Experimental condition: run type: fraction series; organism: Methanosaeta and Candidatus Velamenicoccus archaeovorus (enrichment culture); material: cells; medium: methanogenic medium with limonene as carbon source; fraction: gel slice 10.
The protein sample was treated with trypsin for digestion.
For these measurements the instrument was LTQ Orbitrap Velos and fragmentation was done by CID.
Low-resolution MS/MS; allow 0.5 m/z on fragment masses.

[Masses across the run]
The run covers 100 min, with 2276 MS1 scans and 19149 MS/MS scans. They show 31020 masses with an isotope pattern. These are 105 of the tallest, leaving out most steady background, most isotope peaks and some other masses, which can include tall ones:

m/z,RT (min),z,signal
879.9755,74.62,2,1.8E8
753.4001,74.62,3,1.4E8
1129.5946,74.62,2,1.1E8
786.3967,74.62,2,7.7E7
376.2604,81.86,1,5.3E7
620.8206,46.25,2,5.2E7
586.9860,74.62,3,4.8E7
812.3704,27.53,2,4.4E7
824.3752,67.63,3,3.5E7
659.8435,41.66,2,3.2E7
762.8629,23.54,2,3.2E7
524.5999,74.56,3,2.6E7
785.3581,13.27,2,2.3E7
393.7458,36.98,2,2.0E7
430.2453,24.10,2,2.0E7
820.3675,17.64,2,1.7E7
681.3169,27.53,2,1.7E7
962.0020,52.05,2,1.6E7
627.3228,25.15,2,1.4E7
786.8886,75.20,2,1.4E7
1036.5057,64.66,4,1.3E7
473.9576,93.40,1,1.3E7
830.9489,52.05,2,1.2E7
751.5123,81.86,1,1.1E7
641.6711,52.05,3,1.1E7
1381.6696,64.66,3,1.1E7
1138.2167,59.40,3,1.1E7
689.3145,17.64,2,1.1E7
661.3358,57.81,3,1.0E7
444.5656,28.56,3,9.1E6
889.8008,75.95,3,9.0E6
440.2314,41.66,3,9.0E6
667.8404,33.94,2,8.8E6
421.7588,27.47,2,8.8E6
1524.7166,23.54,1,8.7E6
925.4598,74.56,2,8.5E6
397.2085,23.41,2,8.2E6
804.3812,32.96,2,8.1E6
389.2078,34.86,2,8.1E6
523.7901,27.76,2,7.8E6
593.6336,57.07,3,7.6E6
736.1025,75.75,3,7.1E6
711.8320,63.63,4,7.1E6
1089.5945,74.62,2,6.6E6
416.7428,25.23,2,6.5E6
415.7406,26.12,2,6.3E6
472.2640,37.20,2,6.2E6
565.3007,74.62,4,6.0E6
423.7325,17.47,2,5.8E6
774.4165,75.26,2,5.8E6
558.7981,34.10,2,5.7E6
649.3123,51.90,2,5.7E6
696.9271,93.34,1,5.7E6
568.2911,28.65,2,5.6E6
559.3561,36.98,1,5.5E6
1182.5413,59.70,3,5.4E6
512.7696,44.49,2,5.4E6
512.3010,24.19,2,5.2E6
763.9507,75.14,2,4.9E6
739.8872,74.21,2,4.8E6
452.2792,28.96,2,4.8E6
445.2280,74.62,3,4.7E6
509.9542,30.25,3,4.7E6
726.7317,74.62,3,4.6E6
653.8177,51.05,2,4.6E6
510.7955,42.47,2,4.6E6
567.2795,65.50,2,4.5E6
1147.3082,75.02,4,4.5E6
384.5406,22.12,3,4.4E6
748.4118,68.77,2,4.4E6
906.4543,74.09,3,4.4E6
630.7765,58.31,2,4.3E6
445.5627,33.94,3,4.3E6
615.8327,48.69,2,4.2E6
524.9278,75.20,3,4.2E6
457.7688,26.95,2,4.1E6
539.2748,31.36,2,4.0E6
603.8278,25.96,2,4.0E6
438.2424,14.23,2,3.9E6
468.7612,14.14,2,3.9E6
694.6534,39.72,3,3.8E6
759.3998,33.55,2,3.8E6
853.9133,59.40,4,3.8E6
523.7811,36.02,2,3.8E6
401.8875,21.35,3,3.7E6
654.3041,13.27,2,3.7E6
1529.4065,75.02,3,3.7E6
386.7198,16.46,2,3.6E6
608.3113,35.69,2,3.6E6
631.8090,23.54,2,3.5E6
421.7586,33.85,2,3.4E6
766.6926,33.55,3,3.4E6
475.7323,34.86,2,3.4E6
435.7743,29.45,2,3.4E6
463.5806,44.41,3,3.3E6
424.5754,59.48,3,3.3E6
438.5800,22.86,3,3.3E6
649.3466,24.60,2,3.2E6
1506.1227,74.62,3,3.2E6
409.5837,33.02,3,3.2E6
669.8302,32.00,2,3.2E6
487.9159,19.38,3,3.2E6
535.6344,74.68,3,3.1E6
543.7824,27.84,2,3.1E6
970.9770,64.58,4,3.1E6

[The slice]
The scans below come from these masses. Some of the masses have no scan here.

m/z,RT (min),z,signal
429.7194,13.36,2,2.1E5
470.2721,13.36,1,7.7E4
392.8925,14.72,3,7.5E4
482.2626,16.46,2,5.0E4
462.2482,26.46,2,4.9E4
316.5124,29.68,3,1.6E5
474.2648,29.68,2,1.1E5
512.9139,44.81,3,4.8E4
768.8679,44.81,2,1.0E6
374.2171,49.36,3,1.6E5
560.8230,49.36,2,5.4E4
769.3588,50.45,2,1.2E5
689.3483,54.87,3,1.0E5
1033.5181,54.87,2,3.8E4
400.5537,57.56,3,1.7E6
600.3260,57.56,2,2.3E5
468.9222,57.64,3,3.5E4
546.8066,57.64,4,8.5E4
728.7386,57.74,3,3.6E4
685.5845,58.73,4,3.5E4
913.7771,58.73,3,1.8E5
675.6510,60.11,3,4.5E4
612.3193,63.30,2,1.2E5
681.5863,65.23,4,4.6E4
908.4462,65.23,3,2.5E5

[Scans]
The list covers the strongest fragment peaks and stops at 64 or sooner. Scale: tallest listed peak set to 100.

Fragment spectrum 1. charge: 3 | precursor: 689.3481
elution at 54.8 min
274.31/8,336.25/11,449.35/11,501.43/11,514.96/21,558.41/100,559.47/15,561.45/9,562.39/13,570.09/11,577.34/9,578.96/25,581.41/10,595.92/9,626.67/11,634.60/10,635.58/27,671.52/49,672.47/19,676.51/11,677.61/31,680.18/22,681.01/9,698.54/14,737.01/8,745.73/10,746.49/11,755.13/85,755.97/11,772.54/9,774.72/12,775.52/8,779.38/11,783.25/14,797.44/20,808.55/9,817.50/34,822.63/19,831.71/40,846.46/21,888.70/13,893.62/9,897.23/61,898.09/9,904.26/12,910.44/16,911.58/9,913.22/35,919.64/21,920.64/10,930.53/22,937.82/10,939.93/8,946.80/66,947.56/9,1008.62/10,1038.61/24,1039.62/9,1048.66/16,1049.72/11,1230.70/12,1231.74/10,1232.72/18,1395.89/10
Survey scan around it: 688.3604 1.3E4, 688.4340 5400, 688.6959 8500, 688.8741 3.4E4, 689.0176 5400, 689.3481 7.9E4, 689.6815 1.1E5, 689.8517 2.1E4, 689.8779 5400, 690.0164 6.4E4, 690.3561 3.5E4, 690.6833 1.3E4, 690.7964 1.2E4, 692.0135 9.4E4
Assignment: GLAYGDGYLQGDGQLGQVVR (0.99)
Annotation: 274.31 [y2 +VR]; 501.43 [y4 +QV]; 558.41 [y5 +G]; 671.52 [y6 +L]; 336.25 [y6^2]; 514.96 [y10^2]; 578.96 [y11^2 +Q]; 635.58 [y12^2 +L]; 745.73 [y14^2 +GY]; 831.71 [y16^2 +GD]; 913.22 [y17^2 +Y]; 577.34 [b6]; 797.44 [b8 +GY]; 910.44 [b9 +L]; 1038.61 [b10 +Q]; 634.60 [b13^2 +GDG]; 698.54 [b14^2 +Q]; 755.13 [b15^2 +L]; 897.23 [b18^2 +GQV]; 946.80 [b19^2 +V]; 822.63 [y16-H2O^2]; 779.38 [b8-H2O]; 559.47 [y5+i]; 672.47 [y6+i]; 911.58 [b9+i]; 1039.62 [b10+i]

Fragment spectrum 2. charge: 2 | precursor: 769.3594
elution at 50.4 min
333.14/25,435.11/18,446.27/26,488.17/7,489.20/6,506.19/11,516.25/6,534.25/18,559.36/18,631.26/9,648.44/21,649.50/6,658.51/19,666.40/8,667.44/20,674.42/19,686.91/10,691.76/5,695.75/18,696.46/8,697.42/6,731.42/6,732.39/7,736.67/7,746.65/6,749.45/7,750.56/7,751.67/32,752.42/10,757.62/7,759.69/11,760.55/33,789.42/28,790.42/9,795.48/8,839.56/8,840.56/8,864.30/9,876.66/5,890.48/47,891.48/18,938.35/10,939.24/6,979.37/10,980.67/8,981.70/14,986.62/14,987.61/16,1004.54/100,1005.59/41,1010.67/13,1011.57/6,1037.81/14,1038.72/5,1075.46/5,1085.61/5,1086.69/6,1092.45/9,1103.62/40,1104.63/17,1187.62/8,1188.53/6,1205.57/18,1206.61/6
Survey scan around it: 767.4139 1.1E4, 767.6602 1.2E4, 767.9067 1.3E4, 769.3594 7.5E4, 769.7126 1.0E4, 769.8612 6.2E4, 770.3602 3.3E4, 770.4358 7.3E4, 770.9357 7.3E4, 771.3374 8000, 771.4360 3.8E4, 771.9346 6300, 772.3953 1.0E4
Assignment: FGN[Deamidated]DVNTDDIISAR (0.90)
Annotation: 333.14 [y3 +SAR]; 446.27 [y4 +I]; 559.36 [y5 +I]; 674.42 [y6 +D]; 789.42 [y7 +D]; 890.48 [y8 +T]; 1004.54 [y9 +N]; 1103.62 [y10 +V]; 667.44 [y12^2 +N[Deamidated]D]; 695.75 [y13^2 +G]; 435.11 [b4]; 534.25 [b5 +V]; 749.45 [b7 +NT]; 864.30 [b8 +D]; 979.37 [b9 +D]; 1092.45 [b10 +I]; 1205.57 [b11 +I]; 1085.61 [y10-H2O]; 658.51 [y12-H2O^2]; 516.25 [b5-H2O]; 631.26 [b6-NH3]; 731.42 [b7-H2O]; 732.39 [b7-NH3]; 1075.46 [b10-NH3]; 1187.62 [b11-H2O]; 506.19 [a5]; 760.55 [p-H2O^2]; 790.42 [y7+i]; 891.48 [y8+i]; 1005.59 [y9+i]; 1104.63 [y10+i]; 1206.61 [b11+i]

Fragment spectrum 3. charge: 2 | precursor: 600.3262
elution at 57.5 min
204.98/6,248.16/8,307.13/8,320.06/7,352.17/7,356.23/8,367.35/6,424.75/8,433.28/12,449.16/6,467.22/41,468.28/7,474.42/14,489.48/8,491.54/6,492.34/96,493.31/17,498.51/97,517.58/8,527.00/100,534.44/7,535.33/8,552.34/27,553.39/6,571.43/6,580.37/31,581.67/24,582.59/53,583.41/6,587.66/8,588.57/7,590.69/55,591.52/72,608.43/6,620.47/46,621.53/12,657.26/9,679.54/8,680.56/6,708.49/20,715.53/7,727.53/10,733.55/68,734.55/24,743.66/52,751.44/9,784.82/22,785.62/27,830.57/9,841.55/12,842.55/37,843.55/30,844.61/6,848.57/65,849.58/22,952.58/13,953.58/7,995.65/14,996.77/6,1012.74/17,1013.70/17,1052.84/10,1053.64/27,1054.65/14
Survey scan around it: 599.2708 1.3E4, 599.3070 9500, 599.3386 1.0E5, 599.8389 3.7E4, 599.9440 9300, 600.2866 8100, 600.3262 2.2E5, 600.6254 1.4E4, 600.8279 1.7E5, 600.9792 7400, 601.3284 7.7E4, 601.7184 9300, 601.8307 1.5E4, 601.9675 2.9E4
Assignment: FGFDLKPFTK (0.99)
Annotation: 248.16 [y2 +TK]; 492.34 [y4 +PF]; 620.47 [y5 +K]; 733.55 [y6 +L]; 367.35 [y6^2]; 848.57 [y7 +D]; 424.75 [y7^2]; 995.65 [y8 +F]; 498.51 [y8^2]; 527.00 [y9^2 +G]; 352.17 [b3 +FGF]; 467.22 [b4 +D]; 580.37 [b5 +L]; 708.49 [b6 +K]; 952.58 [b8 +PF]; 1053.64 [b9 +T]; 474.42 [y4-H2O]; 715.53 [y6-H2O]; 830.57 [y7-H2O]; 489.48 [y8-H2O^2]; 449.16 [b4-H2O]; 552.34 [a5]; 591.52 [p-H2O^2]; 468.28 [b4+i]; 493.31 [y4+i]; 621.53 [y5+i]; 734.55 [y6+i]; 849.58 [y7+i]; 953.58 [b8+i]; 996.77 [y8+i]; 1054.65 [b9+i]

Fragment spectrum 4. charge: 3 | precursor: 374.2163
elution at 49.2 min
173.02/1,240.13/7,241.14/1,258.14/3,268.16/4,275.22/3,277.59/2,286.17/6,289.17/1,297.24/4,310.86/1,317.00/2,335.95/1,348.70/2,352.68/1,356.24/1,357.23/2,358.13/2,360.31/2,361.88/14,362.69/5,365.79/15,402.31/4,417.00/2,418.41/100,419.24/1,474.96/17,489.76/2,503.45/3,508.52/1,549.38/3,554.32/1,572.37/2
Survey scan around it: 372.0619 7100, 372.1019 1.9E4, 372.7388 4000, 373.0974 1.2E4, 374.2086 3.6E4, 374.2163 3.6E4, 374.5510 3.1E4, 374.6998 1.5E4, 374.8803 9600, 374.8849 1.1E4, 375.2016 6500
Assignment: DGILEVHLPK (0.99)
Annotation: 297.24 [y5^2]; 361.88 [y6^2 +E]; 418.41 [y7^2 +L]; 474.96 [y8^2 +I]; 503.45 [y9^2 +G]; 286.17 [b3 +DGI]; 268.16 [b3-H2O]; 258.14 [a3]

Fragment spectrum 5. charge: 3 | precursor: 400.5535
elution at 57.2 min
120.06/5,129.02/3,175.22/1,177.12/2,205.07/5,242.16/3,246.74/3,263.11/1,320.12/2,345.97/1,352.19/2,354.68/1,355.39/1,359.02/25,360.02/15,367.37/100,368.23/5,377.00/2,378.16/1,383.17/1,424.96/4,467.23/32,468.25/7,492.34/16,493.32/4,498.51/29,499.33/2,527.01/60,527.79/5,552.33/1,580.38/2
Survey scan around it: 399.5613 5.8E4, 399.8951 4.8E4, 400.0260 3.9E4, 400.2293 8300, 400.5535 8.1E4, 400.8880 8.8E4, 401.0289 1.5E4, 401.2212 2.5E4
The same neutral mass as scan 3, in a different charge state and at about the same time. Recurring here: that scan's b3, b4, b5, y4, y6^2, y7^2, y8^2 and y9^2.
Assignment: FGFDLKPFTK (0.99)
Annotation: 492.34 [y4]; 246.74 [y4^2]; 367.37 [y6^2 +LK]; 424.96 [y7^2 +D]; 498.51 [y8^2 +F]; 527.01 [y9^2 +G]; 205.07 [b2 +FG]; 352.19 [b3 +F]; 467.23 [b4 +D]; 580.38 [b5 +L]; 359.02 [y6-NH3^2]; 468.25 [b4+i]; 493.32 [y4+i]

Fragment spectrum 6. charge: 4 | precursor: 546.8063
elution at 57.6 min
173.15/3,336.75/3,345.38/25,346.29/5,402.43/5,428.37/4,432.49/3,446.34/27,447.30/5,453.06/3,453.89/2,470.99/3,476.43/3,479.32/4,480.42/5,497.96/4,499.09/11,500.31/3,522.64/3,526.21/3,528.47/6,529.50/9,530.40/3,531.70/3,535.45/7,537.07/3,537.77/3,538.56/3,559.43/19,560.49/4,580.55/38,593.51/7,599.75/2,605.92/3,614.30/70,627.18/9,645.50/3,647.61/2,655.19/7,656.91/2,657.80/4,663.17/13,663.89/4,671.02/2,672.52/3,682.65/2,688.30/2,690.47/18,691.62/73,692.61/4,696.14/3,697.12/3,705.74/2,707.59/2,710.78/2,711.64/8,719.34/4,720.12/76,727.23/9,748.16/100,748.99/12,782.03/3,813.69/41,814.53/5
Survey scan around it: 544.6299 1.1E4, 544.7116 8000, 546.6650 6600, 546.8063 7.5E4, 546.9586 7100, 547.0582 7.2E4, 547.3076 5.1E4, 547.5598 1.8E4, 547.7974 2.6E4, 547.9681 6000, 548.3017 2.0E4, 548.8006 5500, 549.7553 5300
Assignment: NLKGDEATKDIPVIMITGIR (0.99)
Annotation: 345.38 [y3 +GIR]; 446.34 [y4 +T]; 559.43 [y5 +I]; 690.47 [y6 +M]; 691.62 [b13^2]; 748.16 [b14^2 +I]; 499.09 [b14^3]; 813.69 [b15^2 +M]; 580.55 [b16^3 +I]; 720.12 [y13-H2O^2]; 614.30 [y11^2 or b17^3]; 447.30 [y4+i]; 560.49 [y5+i]

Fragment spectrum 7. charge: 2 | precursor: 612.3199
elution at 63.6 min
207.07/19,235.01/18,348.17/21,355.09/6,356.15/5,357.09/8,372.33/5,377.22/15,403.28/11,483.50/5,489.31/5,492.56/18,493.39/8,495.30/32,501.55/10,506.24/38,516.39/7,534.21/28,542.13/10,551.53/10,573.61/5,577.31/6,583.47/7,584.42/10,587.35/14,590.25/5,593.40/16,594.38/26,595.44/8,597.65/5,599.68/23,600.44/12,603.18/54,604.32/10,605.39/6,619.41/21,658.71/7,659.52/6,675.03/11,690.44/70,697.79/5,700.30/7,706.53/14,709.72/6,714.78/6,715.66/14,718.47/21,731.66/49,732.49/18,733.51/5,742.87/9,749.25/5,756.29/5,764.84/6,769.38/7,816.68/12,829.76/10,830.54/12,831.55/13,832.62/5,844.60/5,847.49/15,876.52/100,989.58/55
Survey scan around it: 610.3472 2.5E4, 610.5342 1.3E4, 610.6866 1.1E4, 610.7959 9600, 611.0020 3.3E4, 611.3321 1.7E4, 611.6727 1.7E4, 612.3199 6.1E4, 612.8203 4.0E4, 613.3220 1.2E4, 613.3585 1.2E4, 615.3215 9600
Assignment: SFLWALETEK (0.99)
Annotation: 377.22 [y3 +TEK]; 506.24 [y4 +E]; 619.41 [y5 +L]; 690.44 [y6 +A]; 876.52 [y7 +W]; 989.58 [y8 +L]; 495.30 [y8^2]; 235.01 [b2 +SF]; 348.17 [b3 +L]; 534.21 [b4 +W]; 605.39 [b5 +A]; 718.47 [b6 +L]; 847.49 [b7 +E]; 489.31 [y4-NH3]; 516.39 [b4-H2O]; 587.35 [b5-H2O]; 207.07 [a2]; 577.31 [a5]; 603.18 [p-H2O^2]

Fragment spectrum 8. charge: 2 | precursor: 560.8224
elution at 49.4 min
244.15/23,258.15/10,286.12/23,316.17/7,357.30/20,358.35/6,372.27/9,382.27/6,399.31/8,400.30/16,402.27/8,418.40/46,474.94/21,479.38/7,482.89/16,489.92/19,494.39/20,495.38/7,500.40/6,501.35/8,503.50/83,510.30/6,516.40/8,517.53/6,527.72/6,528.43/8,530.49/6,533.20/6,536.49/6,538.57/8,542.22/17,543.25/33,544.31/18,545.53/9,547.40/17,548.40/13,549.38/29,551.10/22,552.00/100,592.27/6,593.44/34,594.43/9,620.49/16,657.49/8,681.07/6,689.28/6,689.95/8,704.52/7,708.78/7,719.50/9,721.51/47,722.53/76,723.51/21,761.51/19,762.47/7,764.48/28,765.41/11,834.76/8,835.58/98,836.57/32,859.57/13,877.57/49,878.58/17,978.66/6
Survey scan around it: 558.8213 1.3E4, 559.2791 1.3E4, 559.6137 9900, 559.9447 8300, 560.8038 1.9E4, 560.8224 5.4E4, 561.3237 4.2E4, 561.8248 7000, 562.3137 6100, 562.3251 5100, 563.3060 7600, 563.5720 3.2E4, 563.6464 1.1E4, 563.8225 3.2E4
The same neutral mass as scan 4, at another charge and at about the same time. Recurring here: that scan's b3, y7^2, y8^2 and y9^2.
Assignment: DGILEVHLPK (0.99)
Annotation: 244.15 [y2 +PK]; 357.30 [y3 +L]; 494.39 [y4 +H]; 593.44 [y5 +V]; 722.53 [y6 +E]; 835.58 [y7 +L]; 418.40 [y7^2]; 474.94 [y8^2 +I]; 503.50 [y9^2 +G]; 286.12 [b3 +DGI]; 399.31 [b4 +L]; 528.43 [b5 +E]; 764.48 [b7 +VH]; 877.57 [b8 +L]; 704.52 [y6-H2O]; 382.27 [b4-NH3]; 510.30 [b5-H2O]; 859.57 [b8-H2O]; 258.15 [a3]; 500.40 [a5]; 552.00 [p-H2O^2]; 358.35 [y3+i]; 495.38 [y4+i]; 594.43 [y5+i]; 723.51 [y6+i]; 765.41 [b7+i]; 836.57 [y7+i]; 878.58 [b8+i]

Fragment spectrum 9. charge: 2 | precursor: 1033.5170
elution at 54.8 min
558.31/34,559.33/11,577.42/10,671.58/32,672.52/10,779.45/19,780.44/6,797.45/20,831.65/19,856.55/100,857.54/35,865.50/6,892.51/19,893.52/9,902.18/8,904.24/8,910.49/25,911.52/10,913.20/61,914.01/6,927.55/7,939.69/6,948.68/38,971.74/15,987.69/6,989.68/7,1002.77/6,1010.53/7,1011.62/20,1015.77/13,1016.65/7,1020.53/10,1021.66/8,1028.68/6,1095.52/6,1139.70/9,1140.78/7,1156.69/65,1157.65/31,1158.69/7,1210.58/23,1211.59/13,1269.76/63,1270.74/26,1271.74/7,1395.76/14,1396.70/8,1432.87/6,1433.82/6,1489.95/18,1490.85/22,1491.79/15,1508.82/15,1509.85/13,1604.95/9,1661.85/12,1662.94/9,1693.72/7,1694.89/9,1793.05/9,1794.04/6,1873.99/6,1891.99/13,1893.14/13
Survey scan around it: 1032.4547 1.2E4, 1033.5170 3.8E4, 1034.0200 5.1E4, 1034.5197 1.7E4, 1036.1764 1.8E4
The same neutral mass as scan 1, in a different charge state and at about the same time. Shared peaks include scan 1's b6, b8, b9, y5, y6, y16^2 and y17^2.
Assignment: GLAYGDGYLQGDGQLGQVVR (0.99)
Annotation: 558.31 [y5]; 671.58 [y6 +L]; 856.55 [y8 +GQ]; 971.74 [y9 +D]; 1028.68 [y10 +G]; 1156.69 [y11 +Q]; 1269.76 [y12 +L]; 1432.87 [y13 +Y]; 1489.95 [y14 +G]; 1604.95 [y15 +D]; 1661.85 [y16 +G]; 831.65 [y16^2]; 913.20 [y17^2 +Y]; 948.68 [y18^2 +A]; 577.42 [b6]; 797.45 [b8 +GY]; 910.49 [b9 +L]; 1095.52 [b11 +QG]; 1210.58 [b12 +D]; 1395.76 [b14 +GQ]; 1508.82 [b15 +L]; 1693.72 [b17 +GQ]; 1793.05 [b18 +V]; 1891.99 [b19 +V]; 1011.62 [y10-NH3]; 1139.70 [y11-NH3]; 904.24 [y17-H2O^2]; 939.69 [y18-H2O^2]; 779.45 [b8-H2O]; 892.51 [b9-H2O]; 1020.53 [b10-H2O]; 1490.85 [b15-H2O]; 1873.99 [b19-H2O]; 672.52 [y6+i]; 857.54 [y8+i]; 893.52 [b9-H2O+i]; 911.52 [b9+i]; 1140.78 [y11-NH3+i]; 1157.65 [y11+i]; 1211.59 [b12+i]; 1270.74 [y12+i]; 1396.70 [b14+i]; 1433.82 [y13+i]; 1509.85 [b15+i]; 1662.94 [y16+i]; 1694.89 [b17+i]; 1794.04 [b18+i]; 1893.14 [b19+i]

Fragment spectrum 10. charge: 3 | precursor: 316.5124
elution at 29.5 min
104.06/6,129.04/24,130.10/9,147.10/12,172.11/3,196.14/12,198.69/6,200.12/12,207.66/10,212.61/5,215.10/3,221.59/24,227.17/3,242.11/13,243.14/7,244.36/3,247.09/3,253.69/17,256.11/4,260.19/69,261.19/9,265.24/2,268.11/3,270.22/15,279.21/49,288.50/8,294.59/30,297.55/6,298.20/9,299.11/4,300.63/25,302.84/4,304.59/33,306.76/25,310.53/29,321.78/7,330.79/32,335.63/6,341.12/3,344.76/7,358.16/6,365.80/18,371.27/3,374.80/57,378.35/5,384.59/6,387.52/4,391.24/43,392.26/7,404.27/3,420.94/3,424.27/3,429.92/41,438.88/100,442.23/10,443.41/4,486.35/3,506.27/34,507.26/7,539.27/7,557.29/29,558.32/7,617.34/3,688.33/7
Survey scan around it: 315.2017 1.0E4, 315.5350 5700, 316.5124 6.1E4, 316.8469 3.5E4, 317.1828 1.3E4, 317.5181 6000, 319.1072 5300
Assignment: AKIEDMIK (0.99)
Annotation: 147.10 [y1 +K]; 260.19 [y2 +I]; 391.24 [y3 +M]; 196.14 [y3^2]; 506.27 [y4 +D]; 253.69 [y4^2]; 374.80 [y6^2 +IE]; 438.88 [y7^2 +K]; 200.12 [b2 +AK]; 442.23 [b4 +IE]; 221.59 [b4^2]; 557.29 [b5 +D]; 279.21 [b5^2]; 688.33 [b6 +M]; 344.76 [b6^2]; 129.04 [y1-H2O]; 242.11 [y2-H2O]; 617.34 [y5-H2O]; 365.80 [y6-H2O^2]; 424.27 [b4-H2O]; 539.27 [b5-H2O]; 270.22 [b5-H2O^2]; 172.11 [a2]; 310.53 [p-H2O^3]; 104.06 [M immonium]; 392.26 [y3+i]; 443.41 [b4+i]; 507.26 [y4+i]; 558.32 [b5+i]

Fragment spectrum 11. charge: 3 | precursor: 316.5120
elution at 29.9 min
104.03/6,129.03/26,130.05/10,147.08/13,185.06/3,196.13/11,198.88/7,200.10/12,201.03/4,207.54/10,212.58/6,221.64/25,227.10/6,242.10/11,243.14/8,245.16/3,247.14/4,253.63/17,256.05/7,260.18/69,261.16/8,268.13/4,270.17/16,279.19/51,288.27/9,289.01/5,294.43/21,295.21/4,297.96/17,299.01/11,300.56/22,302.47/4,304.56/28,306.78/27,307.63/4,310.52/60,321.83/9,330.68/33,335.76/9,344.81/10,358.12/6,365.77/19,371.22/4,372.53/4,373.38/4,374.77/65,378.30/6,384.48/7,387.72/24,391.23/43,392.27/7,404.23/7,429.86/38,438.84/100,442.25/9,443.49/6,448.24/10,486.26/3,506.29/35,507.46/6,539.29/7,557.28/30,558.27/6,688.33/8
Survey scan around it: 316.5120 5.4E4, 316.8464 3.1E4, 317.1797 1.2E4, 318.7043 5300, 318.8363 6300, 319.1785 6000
The same precursor as scan 10 and at about the same time. Shared peaks include that scan's y1, y2, y3, y3^2, y4, y4^2, y6^2 and y7^2.
Assignment: AKIEDMIK (0.99)
Annotation: 147.08 [y1 +K]; 260.18 [y2 +I]; 391.23 [y3 +M]; 196.13 [y3^2]; 506.29 [y4 +D]; 253.63 [y4^2]; 374.77 [y6^2 +IE]; 438.84 [y7^2 +K]; 200.10 [b2 +AK]; 442.25 [b4 +IE]; 221.64 [b4^2]; 557.28 [b5 +D]; 279.19 [b5^2]; 688.33 [b6 +M]; 344.81 [b6^2]; 365.77 [y6-H2O^2]; 429.86 [y7-H2O^2]; 539.29 [b5-H2O]; 270.17 [b5-H2O^2]; 335.76 [b6-H2O^2]; 310.52 [p-H2O^3]; 104.03 [M immonium]; 507.46 [y4+i]; 558.27 [b5+i]

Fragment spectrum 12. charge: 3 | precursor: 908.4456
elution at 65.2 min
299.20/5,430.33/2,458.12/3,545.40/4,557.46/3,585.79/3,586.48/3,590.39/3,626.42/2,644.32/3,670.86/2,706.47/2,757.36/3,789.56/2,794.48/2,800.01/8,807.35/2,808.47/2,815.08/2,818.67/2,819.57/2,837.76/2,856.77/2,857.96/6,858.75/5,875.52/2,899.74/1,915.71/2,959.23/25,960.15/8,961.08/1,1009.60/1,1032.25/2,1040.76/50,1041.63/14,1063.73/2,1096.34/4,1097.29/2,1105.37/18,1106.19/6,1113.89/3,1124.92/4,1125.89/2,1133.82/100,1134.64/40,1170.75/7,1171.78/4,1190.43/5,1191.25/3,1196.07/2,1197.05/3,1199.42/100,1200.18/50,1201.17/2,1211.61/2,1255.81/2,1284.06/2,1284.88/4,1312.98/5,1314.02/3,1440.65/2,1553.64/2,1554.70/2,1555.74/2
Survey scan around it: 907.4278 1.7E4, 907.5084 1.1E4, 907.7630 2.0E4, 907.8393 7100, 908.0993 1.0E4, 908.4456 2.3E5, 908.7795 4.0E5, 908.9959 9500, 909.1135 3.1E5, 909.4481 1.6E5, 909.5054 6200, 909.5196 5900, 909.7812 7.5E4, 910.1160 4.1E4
Assignment: VGGIMGEYSDSDTAGIGPVVLDKEWK (0.99)
Annotation: 590.39 [y4]; 557.46 [y9^2]; 1170.75 [y10 +G]; 585.79 [y10^2]; 670.86 [y12^2 +GI]; 857.96 [y16^2]; 915.71 [y17^2 +D]; 959.23 [y18^2 +S]; 1040.76 [y19^2 +Y]; 1105.37 [y20^2 +E]; 1133.82 [y21^2 +G]; 1199.42 [y22^2 +M]; 800.01 [y22^3]; 1284.06 [y24^2 +GI]; 1312.98 [y25^2 +G]; 458.12 [b5]; 644.32 [b7 +GE]; 807.35 [b8 +Y]; 1440.65 [b15]; 1553.64 [b16 +I]; 299.20 [a4]; 430.33 [a5]; 1171.78 [y10+i]; 1554.70 [b16+i]

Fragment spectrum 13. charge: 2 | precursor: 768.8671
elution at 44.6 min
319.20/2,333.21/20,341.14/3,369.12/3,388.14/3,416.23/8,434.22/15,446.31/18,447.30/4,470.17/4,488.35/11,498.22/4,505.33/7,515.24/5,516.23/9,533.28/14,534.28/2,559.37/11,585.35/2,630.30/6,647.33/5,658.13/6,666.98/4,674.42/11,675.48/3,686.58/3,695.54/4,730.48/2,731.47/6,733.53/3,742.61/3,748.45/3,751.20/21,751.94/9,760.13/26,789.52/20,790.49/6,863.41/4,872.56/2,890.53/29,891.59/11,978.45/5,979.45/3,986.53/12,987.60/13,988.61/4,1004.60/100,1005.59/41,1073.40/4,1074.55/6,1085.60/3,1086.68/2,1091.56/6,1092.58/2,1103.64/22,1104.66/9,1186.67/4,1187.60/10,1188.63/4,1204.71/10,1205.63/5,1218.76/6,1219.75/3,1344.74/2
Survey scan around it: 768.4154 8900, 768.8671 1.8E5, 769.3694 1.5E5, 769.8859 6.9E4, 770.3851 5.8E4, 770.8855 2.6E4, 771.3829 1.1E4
Against scan 2, the neutral mass is about 0.98 Da lighter. The peaks in common include that scan's y5, y6, y7, y8, y9, y10, y12^2 and y13^2.
Assignment: FGNDVNTDDIISAR (0.99)
Annotation: 333.21 [y3 +SAR]; 446.31 [y4 +I]; 559.37 [y5 +I]; 674.42 [y6 +D]; 789.52 [y7 +D]; 890.53 [y8 +T]; 1004.60 [y9 +N]; 1103.64 [y10 +V]; 1218.76 [y11 +D]; 666.98 [y12^2 +N]; 695.54 [y13^2 +G]; 319.20 [b3 +FGN]; 434.22 [b4 +D]; 533.28 [b5 +V]; 647.33 [b6 +N]; 748.45 [b7 +T]; 863.41 [b8 +D]; 978.45 [b9 +D]; 1091.56 [b10 +I]; 1204.71 [b11 +I]; 872.56 [y8-H2O]; 986.53 [y9-H2O]; 987.60 [y9-NH3]; 1085.60 [y10-H2O]; 416.23 [b4-H2O]; 515.24 [b5-H2O]; 516.23 [b5-NH3]; 630.30 [b6-NH3]; 730.48 [b7-H2O]; 1074.55 [b10-NH3]; 1186.67 [b11-H2O]; 1187.60 [b11-NH3]; 1344.74 [b13-H2O]; 505.33 [a5]; 760.13 [p-H2O^2]; 447.30 [y4+i]; 534.28 [b5+i]; 675.48 [y6+i]; 790.49 [y7+i]; 891.59 [y8+i]; 979.45 [b9+i]; 988.61 [y9-NH3+i]; 1005.59 [y9+i]; 1092.58 [b10+i]; 1104.66 [y10+i]; 1188.63 [b11-NH3+i]; 1205.63 [b11+i]; 1219.75 [y11+i]

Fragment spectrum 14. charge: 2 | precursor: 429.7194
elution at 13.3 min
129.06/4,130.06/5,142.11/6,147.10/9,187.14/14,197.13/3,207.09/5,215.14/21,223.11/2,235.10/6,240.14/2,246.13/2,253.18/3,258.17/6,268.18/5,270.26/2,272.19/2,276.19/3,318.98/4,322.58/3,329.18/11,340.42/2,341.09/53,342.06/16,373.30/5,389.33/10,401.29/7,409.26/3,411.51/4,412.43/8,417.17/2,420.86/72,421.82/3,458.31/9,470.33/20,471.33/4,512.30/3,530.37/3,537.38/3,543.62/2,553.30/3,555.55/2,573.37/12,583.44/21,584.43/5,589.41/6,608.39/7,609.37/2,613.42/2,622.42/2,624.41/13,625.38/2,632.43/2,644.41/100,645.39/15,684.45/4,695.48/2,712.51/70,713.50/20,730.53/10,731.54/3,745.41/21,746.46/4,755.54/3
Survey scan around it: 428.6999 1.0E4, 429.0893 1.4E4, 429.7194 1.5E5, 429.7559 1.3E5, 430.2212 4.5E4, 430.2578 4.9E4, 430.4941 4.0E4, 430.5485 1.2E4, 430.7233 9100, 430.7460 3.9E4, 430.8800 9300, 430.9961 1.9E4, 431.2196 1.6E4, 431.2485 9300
Assignment: ITADEGPR (0.99)
Annotation: 272.19 [y2 +PR]; 329.18 [y3 +G]; 458.31 [y4 +E]; 573.37 [y5 +D]; 644.41 [y6 +A]; 745.41 [y7 +T]; 215.14 [b2 +IT]; 401.29 [b4 +AD]; 530.37 [b5 +E]; 684.45 [b7 +GP]; 197.13 [b2-H2O]; 268.18 [b3-H2O]; 512.30 [b5-H2O]; 187.14 [a2]; 258.17 [a3]; 420.86 [p-H2O^2]; 645.39 [y6+i]; 746.46 [y7+i]

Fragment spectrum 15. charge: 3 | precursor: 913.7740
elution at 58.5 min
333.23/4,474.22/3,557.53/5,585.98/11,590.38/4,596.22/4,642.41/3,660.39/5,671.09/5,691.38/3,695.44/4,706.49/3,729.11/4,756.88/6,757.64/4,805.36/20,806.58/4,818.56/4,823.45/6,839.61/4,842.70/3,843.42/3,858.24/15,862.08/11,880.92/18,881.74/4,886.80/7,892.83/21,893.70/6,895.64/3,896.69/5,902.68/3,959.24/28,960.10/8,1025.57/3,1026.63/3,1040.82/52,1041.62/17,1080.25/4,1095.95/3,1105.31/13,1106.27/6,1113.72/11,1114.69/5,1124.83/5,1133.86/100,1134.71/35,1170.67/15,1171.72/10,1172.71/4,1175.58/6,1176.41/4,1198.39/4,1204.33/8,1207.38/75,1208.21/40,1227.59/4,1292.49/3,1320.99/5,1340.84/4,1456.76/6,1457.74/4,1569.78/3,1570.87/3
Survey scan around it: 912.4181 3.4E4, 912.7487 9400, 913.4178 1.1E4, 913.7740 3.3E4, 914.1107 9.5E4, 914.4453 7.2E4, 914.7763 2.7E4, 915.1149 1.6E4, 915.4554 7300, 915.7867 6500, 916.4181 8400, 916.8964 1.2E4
Relative to scan 12, the neutral mass is about 15.99 Da heavier. Recurring here: scan 12's y10, y10^2, y12^2, y16^2, y18^2, y19^2, y20^2 and y21^2. Shifted by that mass: scan 12's b5 to 474.22, b7 to 660.39, b8 to 823.45, b15 to 1456.76, b16 to 1569.78.
Assignment: VGGIM[Oxidation]GEYSDSDTAGIGPVVLDKEWK (0.99)
Annotation: 333.23 [y2 +WK]; 590.38 [y4 +KE]; 818.56 [y6 +LD]; 1113.72 [y9 +PVV]; 1170.67 [y10 +G]; 585.98 [y10^2]; 1340.84 [y12 +GI]; 671.09 [y12^2]; 706.49 [y13^2 +A]; 858.24 [y16^2 +SDT]; 959.24 [y18^2 +SD]; 1040.82 [y19^2 +Y]; 1105.31 [y20^2 +E]; 1133.86 [y21^2 +G]; 1207.38 [y22^2 +M[Oxidation]]; 1292.49 [y24^2 +GI]; 862.08 [y24^3]; 1320.99 [y25^2 +G]; 880.92 [y25^3]; 474.22 [b5]; 660.39 [b7 +GE]; 823.45 [b8 +Y]; 1025.57 [b10 +SD]; 1227.59 [b12 +SD]; 1456.76 [b15 +TAG]; 729.11 [b15^2]; 1569.78 [b16 +I]; 1204.33 [b24^2]; 691.38 [b14-H2O^2]; 1114.69 [y9+i]; 1171.72 [y10+i]; 1457.74 [b15+i]; 1570.87 [b16+i]

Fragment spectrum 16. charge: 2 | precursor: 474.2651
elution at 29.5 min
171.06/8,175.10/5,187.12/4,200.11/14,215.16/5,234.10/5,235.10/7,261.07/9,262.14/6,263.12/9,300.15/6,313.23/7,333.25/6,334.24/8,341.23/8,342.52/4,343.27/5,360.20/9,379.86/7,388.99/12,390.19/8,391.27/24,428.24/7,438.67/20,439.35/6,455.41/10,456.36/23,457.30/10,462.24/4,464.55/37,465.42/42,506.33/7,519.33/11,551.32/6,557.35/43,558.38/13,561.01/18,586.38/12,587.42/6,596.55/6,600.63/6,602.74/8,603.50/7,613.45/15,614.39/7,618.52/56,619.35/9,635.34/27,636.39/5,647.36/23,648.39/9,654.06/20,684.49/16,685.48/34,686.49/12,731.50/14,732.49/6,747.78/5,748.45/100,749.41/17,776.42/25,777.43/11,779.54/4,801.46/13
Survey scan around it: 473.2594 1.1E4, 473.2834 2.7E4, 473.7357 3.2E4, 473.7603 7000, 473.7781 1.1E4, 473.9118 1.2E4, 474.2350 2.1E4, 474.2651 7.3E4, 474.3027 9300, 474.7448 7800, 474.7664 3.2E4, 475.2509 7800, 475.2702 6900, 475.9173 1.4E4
Same neutral mass as scan 10, at another charge and at about the same time. Recurring here: that scan's b2, b5, y3 and y4.
Assignment: AKIEDMIK (0.99)
Annotation: 391.27 [y3 +MIK]; 506.33 [y4 +D]; 635.34 [y5 +E]; 748.45 [y6 +I]; 200.11 [b2 +AK]; 313.23 [b3 +I]; 557.35 [b5 +ED]; 801.46 [b7 +MI]; 465.42 [p-H2O^2]; 558.38 [b5+i]; 636.39 [y5+i]; 749.41 [y6+i]

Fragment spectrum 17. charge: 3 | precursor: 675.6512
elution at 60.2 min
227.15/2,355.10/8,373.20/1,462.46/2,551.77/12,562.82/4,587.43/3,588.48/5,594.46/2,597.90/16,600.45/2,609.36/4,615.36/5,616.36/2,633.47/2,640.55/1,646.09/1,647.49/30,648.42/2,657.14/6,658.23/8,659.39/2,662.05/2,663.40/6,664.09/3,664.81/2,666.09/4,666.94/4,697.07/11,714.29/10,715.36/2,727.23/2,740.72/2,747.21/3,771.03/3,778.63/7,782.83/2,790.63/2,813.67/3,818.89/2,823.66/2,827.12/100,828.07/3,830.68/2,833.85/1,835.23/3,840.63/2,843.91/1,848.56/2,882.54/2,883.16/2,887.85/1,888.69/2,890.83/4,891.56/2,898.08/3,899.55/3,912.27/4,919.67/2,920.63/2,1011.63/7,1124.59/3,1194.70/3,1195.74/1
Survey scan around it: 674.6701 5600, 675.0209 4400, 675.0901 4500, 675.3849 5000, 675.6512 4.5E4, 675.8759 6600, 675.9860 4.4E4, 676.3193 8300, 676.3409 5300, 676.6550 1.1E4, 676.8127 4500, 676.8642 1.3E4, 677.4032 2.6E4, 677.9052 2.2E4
Assignment: EDQPYVVPMSFVYHEGK (0.90)
Annotation: 1194.70 [y10]; 597.90 [y10^2]; 827.12 [y14^2]; 551.77 [y14^3]; 890.83 [y15^2 +Q]; 227.15 [b2-H2O]; 355.10 [b3-H2O]; 647.49 [y11^2 or b11^2]; 697.07 [y12^2 or b12^2]; 714.29 [b6-H2O or y6-H2O]; 1195.74 [y10+i]

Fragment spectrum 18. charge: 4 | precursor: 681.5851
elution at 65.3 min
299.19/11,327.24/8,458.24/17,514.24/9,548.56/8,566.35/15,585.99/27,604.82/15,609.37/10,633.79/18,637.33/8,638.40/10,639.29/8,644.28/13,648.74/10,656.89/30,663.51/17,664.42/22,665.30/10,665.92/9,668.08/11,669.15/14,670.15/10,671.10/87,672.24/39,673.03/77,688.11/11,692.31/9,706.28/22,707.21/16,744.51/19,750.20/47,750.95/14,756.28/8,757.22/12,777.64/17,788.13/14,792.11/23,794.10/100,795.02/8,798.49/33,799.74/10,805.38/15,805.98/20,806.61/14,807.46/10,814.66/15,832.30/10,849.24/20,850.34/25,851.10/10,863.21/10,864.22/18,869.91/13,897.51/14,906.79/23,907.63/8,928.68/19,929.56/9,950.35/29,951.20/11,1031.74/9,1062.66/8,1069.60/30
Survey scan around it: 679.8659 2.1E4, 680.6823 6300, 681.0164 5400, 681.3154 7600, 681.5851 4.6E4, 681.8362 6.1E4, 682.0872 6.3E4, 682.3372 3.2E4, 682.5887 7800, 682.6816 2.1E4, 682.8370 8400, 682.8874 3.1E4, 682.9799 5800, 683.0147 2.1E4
The same neutral mass as scan 12, at another charge and at about the same time. Recurring here: scan 12's b5, b7, y10^2 and y12^2.
Assignment: VGGIMGEYSDSDTAGIGPVVLDKEWK (0.90)
Annotation: 585.99 [y10^2]; 671.10 [y12^2 +GI]; 757.22 [y14^2 +TA]; 814.66 [y15^2 +D]; 756.28 [y21^3]; 327.24 [b4]; 458.24 [b5 +M]; 644.28 [b7 +GE]; 656.89 [b13^2]; 692.31 [b14^2 +A]; 777.64 [b16^2 +GI]

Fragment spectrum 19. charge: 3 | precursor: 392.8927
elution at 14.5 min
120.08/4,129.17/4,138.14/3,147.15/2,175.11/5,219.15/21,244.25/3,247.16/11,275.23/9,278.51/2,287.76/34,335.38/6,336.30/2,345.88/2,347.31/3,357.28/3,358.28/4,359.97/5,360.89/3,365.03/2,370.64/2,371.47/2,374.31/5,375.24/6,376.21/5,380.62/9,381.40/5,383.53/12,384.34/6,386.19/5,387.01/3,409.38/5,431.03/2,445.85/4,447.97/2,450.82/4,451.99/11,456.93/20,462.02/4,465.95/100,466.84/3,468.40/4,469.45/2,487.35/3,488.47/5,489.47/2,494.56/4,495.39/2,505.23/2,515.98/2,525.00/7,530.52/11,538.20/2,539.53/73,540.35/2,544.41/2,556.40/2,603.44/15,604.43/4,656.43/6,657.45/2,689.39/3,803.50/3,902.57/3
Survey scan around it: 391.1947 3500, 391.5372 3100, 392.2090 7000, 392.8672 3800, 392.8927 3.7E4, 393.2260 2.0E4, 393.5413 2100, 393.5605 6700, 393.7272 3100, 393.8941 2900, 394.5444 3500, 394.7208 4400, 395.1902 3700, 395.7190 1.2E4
Assignment: VFLKDSPDKK (0.99)
Annotation: 147.15 [y1 +K]; 275.23 [y2 +K]; 487.35 [y4 +PD]; 287.76 [y5^2 +S]; 689.39 [y6 +D]; 409.38 [y7^2 +K]; 465.95 [y8^2 +L]; 539.53 [y9^2 +F]; 247.16 [b2 +VF]; 488.47 [b4 +LK]; 603.44 [b5 +D]; 902.57 [b8 +SPD]; 451.99 [b8^2]; 515.98 [b9^2 +K]; 456.93 [y8-H2O^2]; 530.52 [y9-H2O^2]; 219.15 [a2]; 120.08 [F immonium]; 489.47 [b4+i]; 604.43 [b5+i]

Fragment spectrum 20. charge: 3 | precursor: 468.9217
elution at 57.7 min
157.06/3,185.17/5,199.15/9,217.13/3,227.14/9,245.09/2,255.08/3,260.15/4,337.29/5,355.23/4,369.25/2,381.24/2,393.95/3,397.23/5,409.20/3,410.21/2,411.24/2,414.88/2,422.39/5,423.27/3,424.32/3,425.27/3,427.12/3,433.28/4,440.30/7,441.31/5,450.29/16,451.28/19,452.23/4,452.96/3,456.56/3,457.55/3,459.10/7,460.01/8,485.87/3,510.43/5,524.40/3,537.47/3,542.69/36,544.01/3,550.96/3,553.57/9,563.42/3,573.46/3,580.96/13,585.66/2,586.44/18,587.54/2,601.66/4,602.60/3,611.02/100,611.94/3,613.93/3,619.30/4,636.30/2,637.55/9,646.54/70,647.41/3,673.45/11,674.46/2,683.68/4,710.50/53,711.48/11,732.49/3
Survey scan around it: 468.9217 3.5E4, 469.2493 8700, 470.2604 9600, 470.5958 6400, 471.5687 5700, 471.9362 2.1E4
Assignment: IADFDGLYIHIK (0.99)
Annotation: 260.15 [y2 +IK]; 397.23 [y3 +H]; 199.15 [y3^2]; 510.43 [y4 +I]; 673.45 [y5 +Y]; 553.57 [y9^2]; 611.02 [y10^2 +D]; 646.54 [y11^2 +A]; 185.17 [b2 +IA]; 619.30 [b6]; 637.55 [y11-H2O^2]; 674.46 [y5+i]

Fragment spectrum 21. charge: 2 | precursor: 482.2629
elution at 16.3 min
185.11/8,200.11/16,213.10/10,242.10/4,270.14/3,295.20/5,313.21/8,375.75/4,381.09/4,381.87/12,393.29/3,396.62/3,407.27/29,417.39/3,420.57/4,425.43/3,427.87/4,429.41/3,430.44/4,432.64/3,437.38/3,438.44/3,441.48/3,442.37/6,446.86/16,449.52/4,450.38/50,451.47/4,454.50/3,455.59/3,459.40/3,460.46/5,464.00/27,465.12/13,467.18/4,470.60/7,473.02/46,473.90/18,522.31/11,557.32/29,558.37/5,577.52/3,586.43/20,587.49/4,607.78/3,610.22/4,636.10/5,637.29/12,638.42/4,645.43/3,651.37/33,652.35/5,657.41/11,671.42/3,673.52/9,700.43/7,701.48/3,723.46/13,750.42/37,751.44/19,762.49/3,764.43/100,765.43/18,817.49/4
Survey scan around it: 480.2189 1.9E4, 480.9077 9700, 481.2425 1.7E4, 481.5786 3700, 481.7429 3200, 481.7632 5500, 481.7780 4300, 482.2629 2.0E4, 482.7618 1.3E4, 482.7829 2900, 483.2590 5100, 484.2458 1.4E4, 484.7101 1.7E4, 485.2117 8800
Compared with scan 16, the neutral mass is about 16.00 Da heavier. The peaks in common include scan 16's b2, b3 and b5. Moved by the same mass: scan 16's b7 to 817.49, y3 to 407.27, y4 to 522.31, y5 to 651.37, y6 to 764.43.
Assignment: AKIEDM[Oxidation]IK (0.99)
Annotation: 407.27 [y3 +M[Oxidation]IK]; 522.31 [y4 +D]; 651.37 [y5 +E]; 764.43 [y6 +I]; 446.86 [y7^2 +K]; 200.11 [b2 +AK]; 313.21 [b3 +I]; 442.37 [b4 +E]; 557.32 [b5 +D]; 817.49 [b7 +M[Oxidation]I]; 295.20 [b3-H2O]; 473.02 [p-H2O^2]; 558.37 [b5+i]; 652.35 [y5+i]; 765.43 [y6+i]

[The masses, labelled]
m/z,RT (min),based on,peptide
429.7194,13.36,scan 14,ITADEGPR
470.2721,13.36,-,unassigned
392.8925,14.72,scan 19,VFLKDSPDKK
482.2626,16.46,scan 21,AKIEDM[Oxidation]IK
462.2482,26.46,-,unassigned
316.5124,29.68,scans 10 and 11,AKIEDMIK
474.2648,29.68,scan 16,AKIEDMIK
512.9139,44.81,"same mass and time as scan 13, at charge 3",FGNDVNTDDIISAR
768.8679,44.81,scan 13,FGNDVNTDDIISAR
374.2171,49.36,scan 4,DGILEVHLPK
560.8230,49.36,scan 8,DGILEVHLPK
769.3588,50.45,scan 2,FGN[Deamidated]DVNTDDIISAR
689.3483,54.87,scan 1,GLAYGDGYLQGDGQLGQVVR
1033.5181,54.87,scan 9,GLAYGDGYLQGDGQLGQVVR
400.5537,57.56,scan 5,FGFDLKPFTK
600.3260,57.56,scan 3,FGFDLKPFTK
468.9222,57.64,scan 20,IADFDGLYIHIK
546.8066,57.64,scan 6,NLKGDEATKDIPVIMITGIR
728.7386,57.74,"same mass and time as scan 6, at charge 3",NLKGDEATKDIPVIMITGIR
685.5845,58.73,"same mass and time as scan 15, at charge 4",VGGIM[Oxidation]GEYSDSDTAGIGPVVLDKEWK
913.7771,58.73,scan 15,VGGIM[Oxidation]GEYSDSDTAGIGPVVLDKEWK
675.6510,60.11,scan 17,EDQPYVVPMSFVYHEGK
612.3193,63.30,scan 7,SFLWALETEK
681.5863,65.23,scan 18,VGGIMGEYSDSDTAGIGPVVLDKEWK
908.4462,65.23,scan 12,VGGIMGEYSDSDTAGIGPVVLDKEWK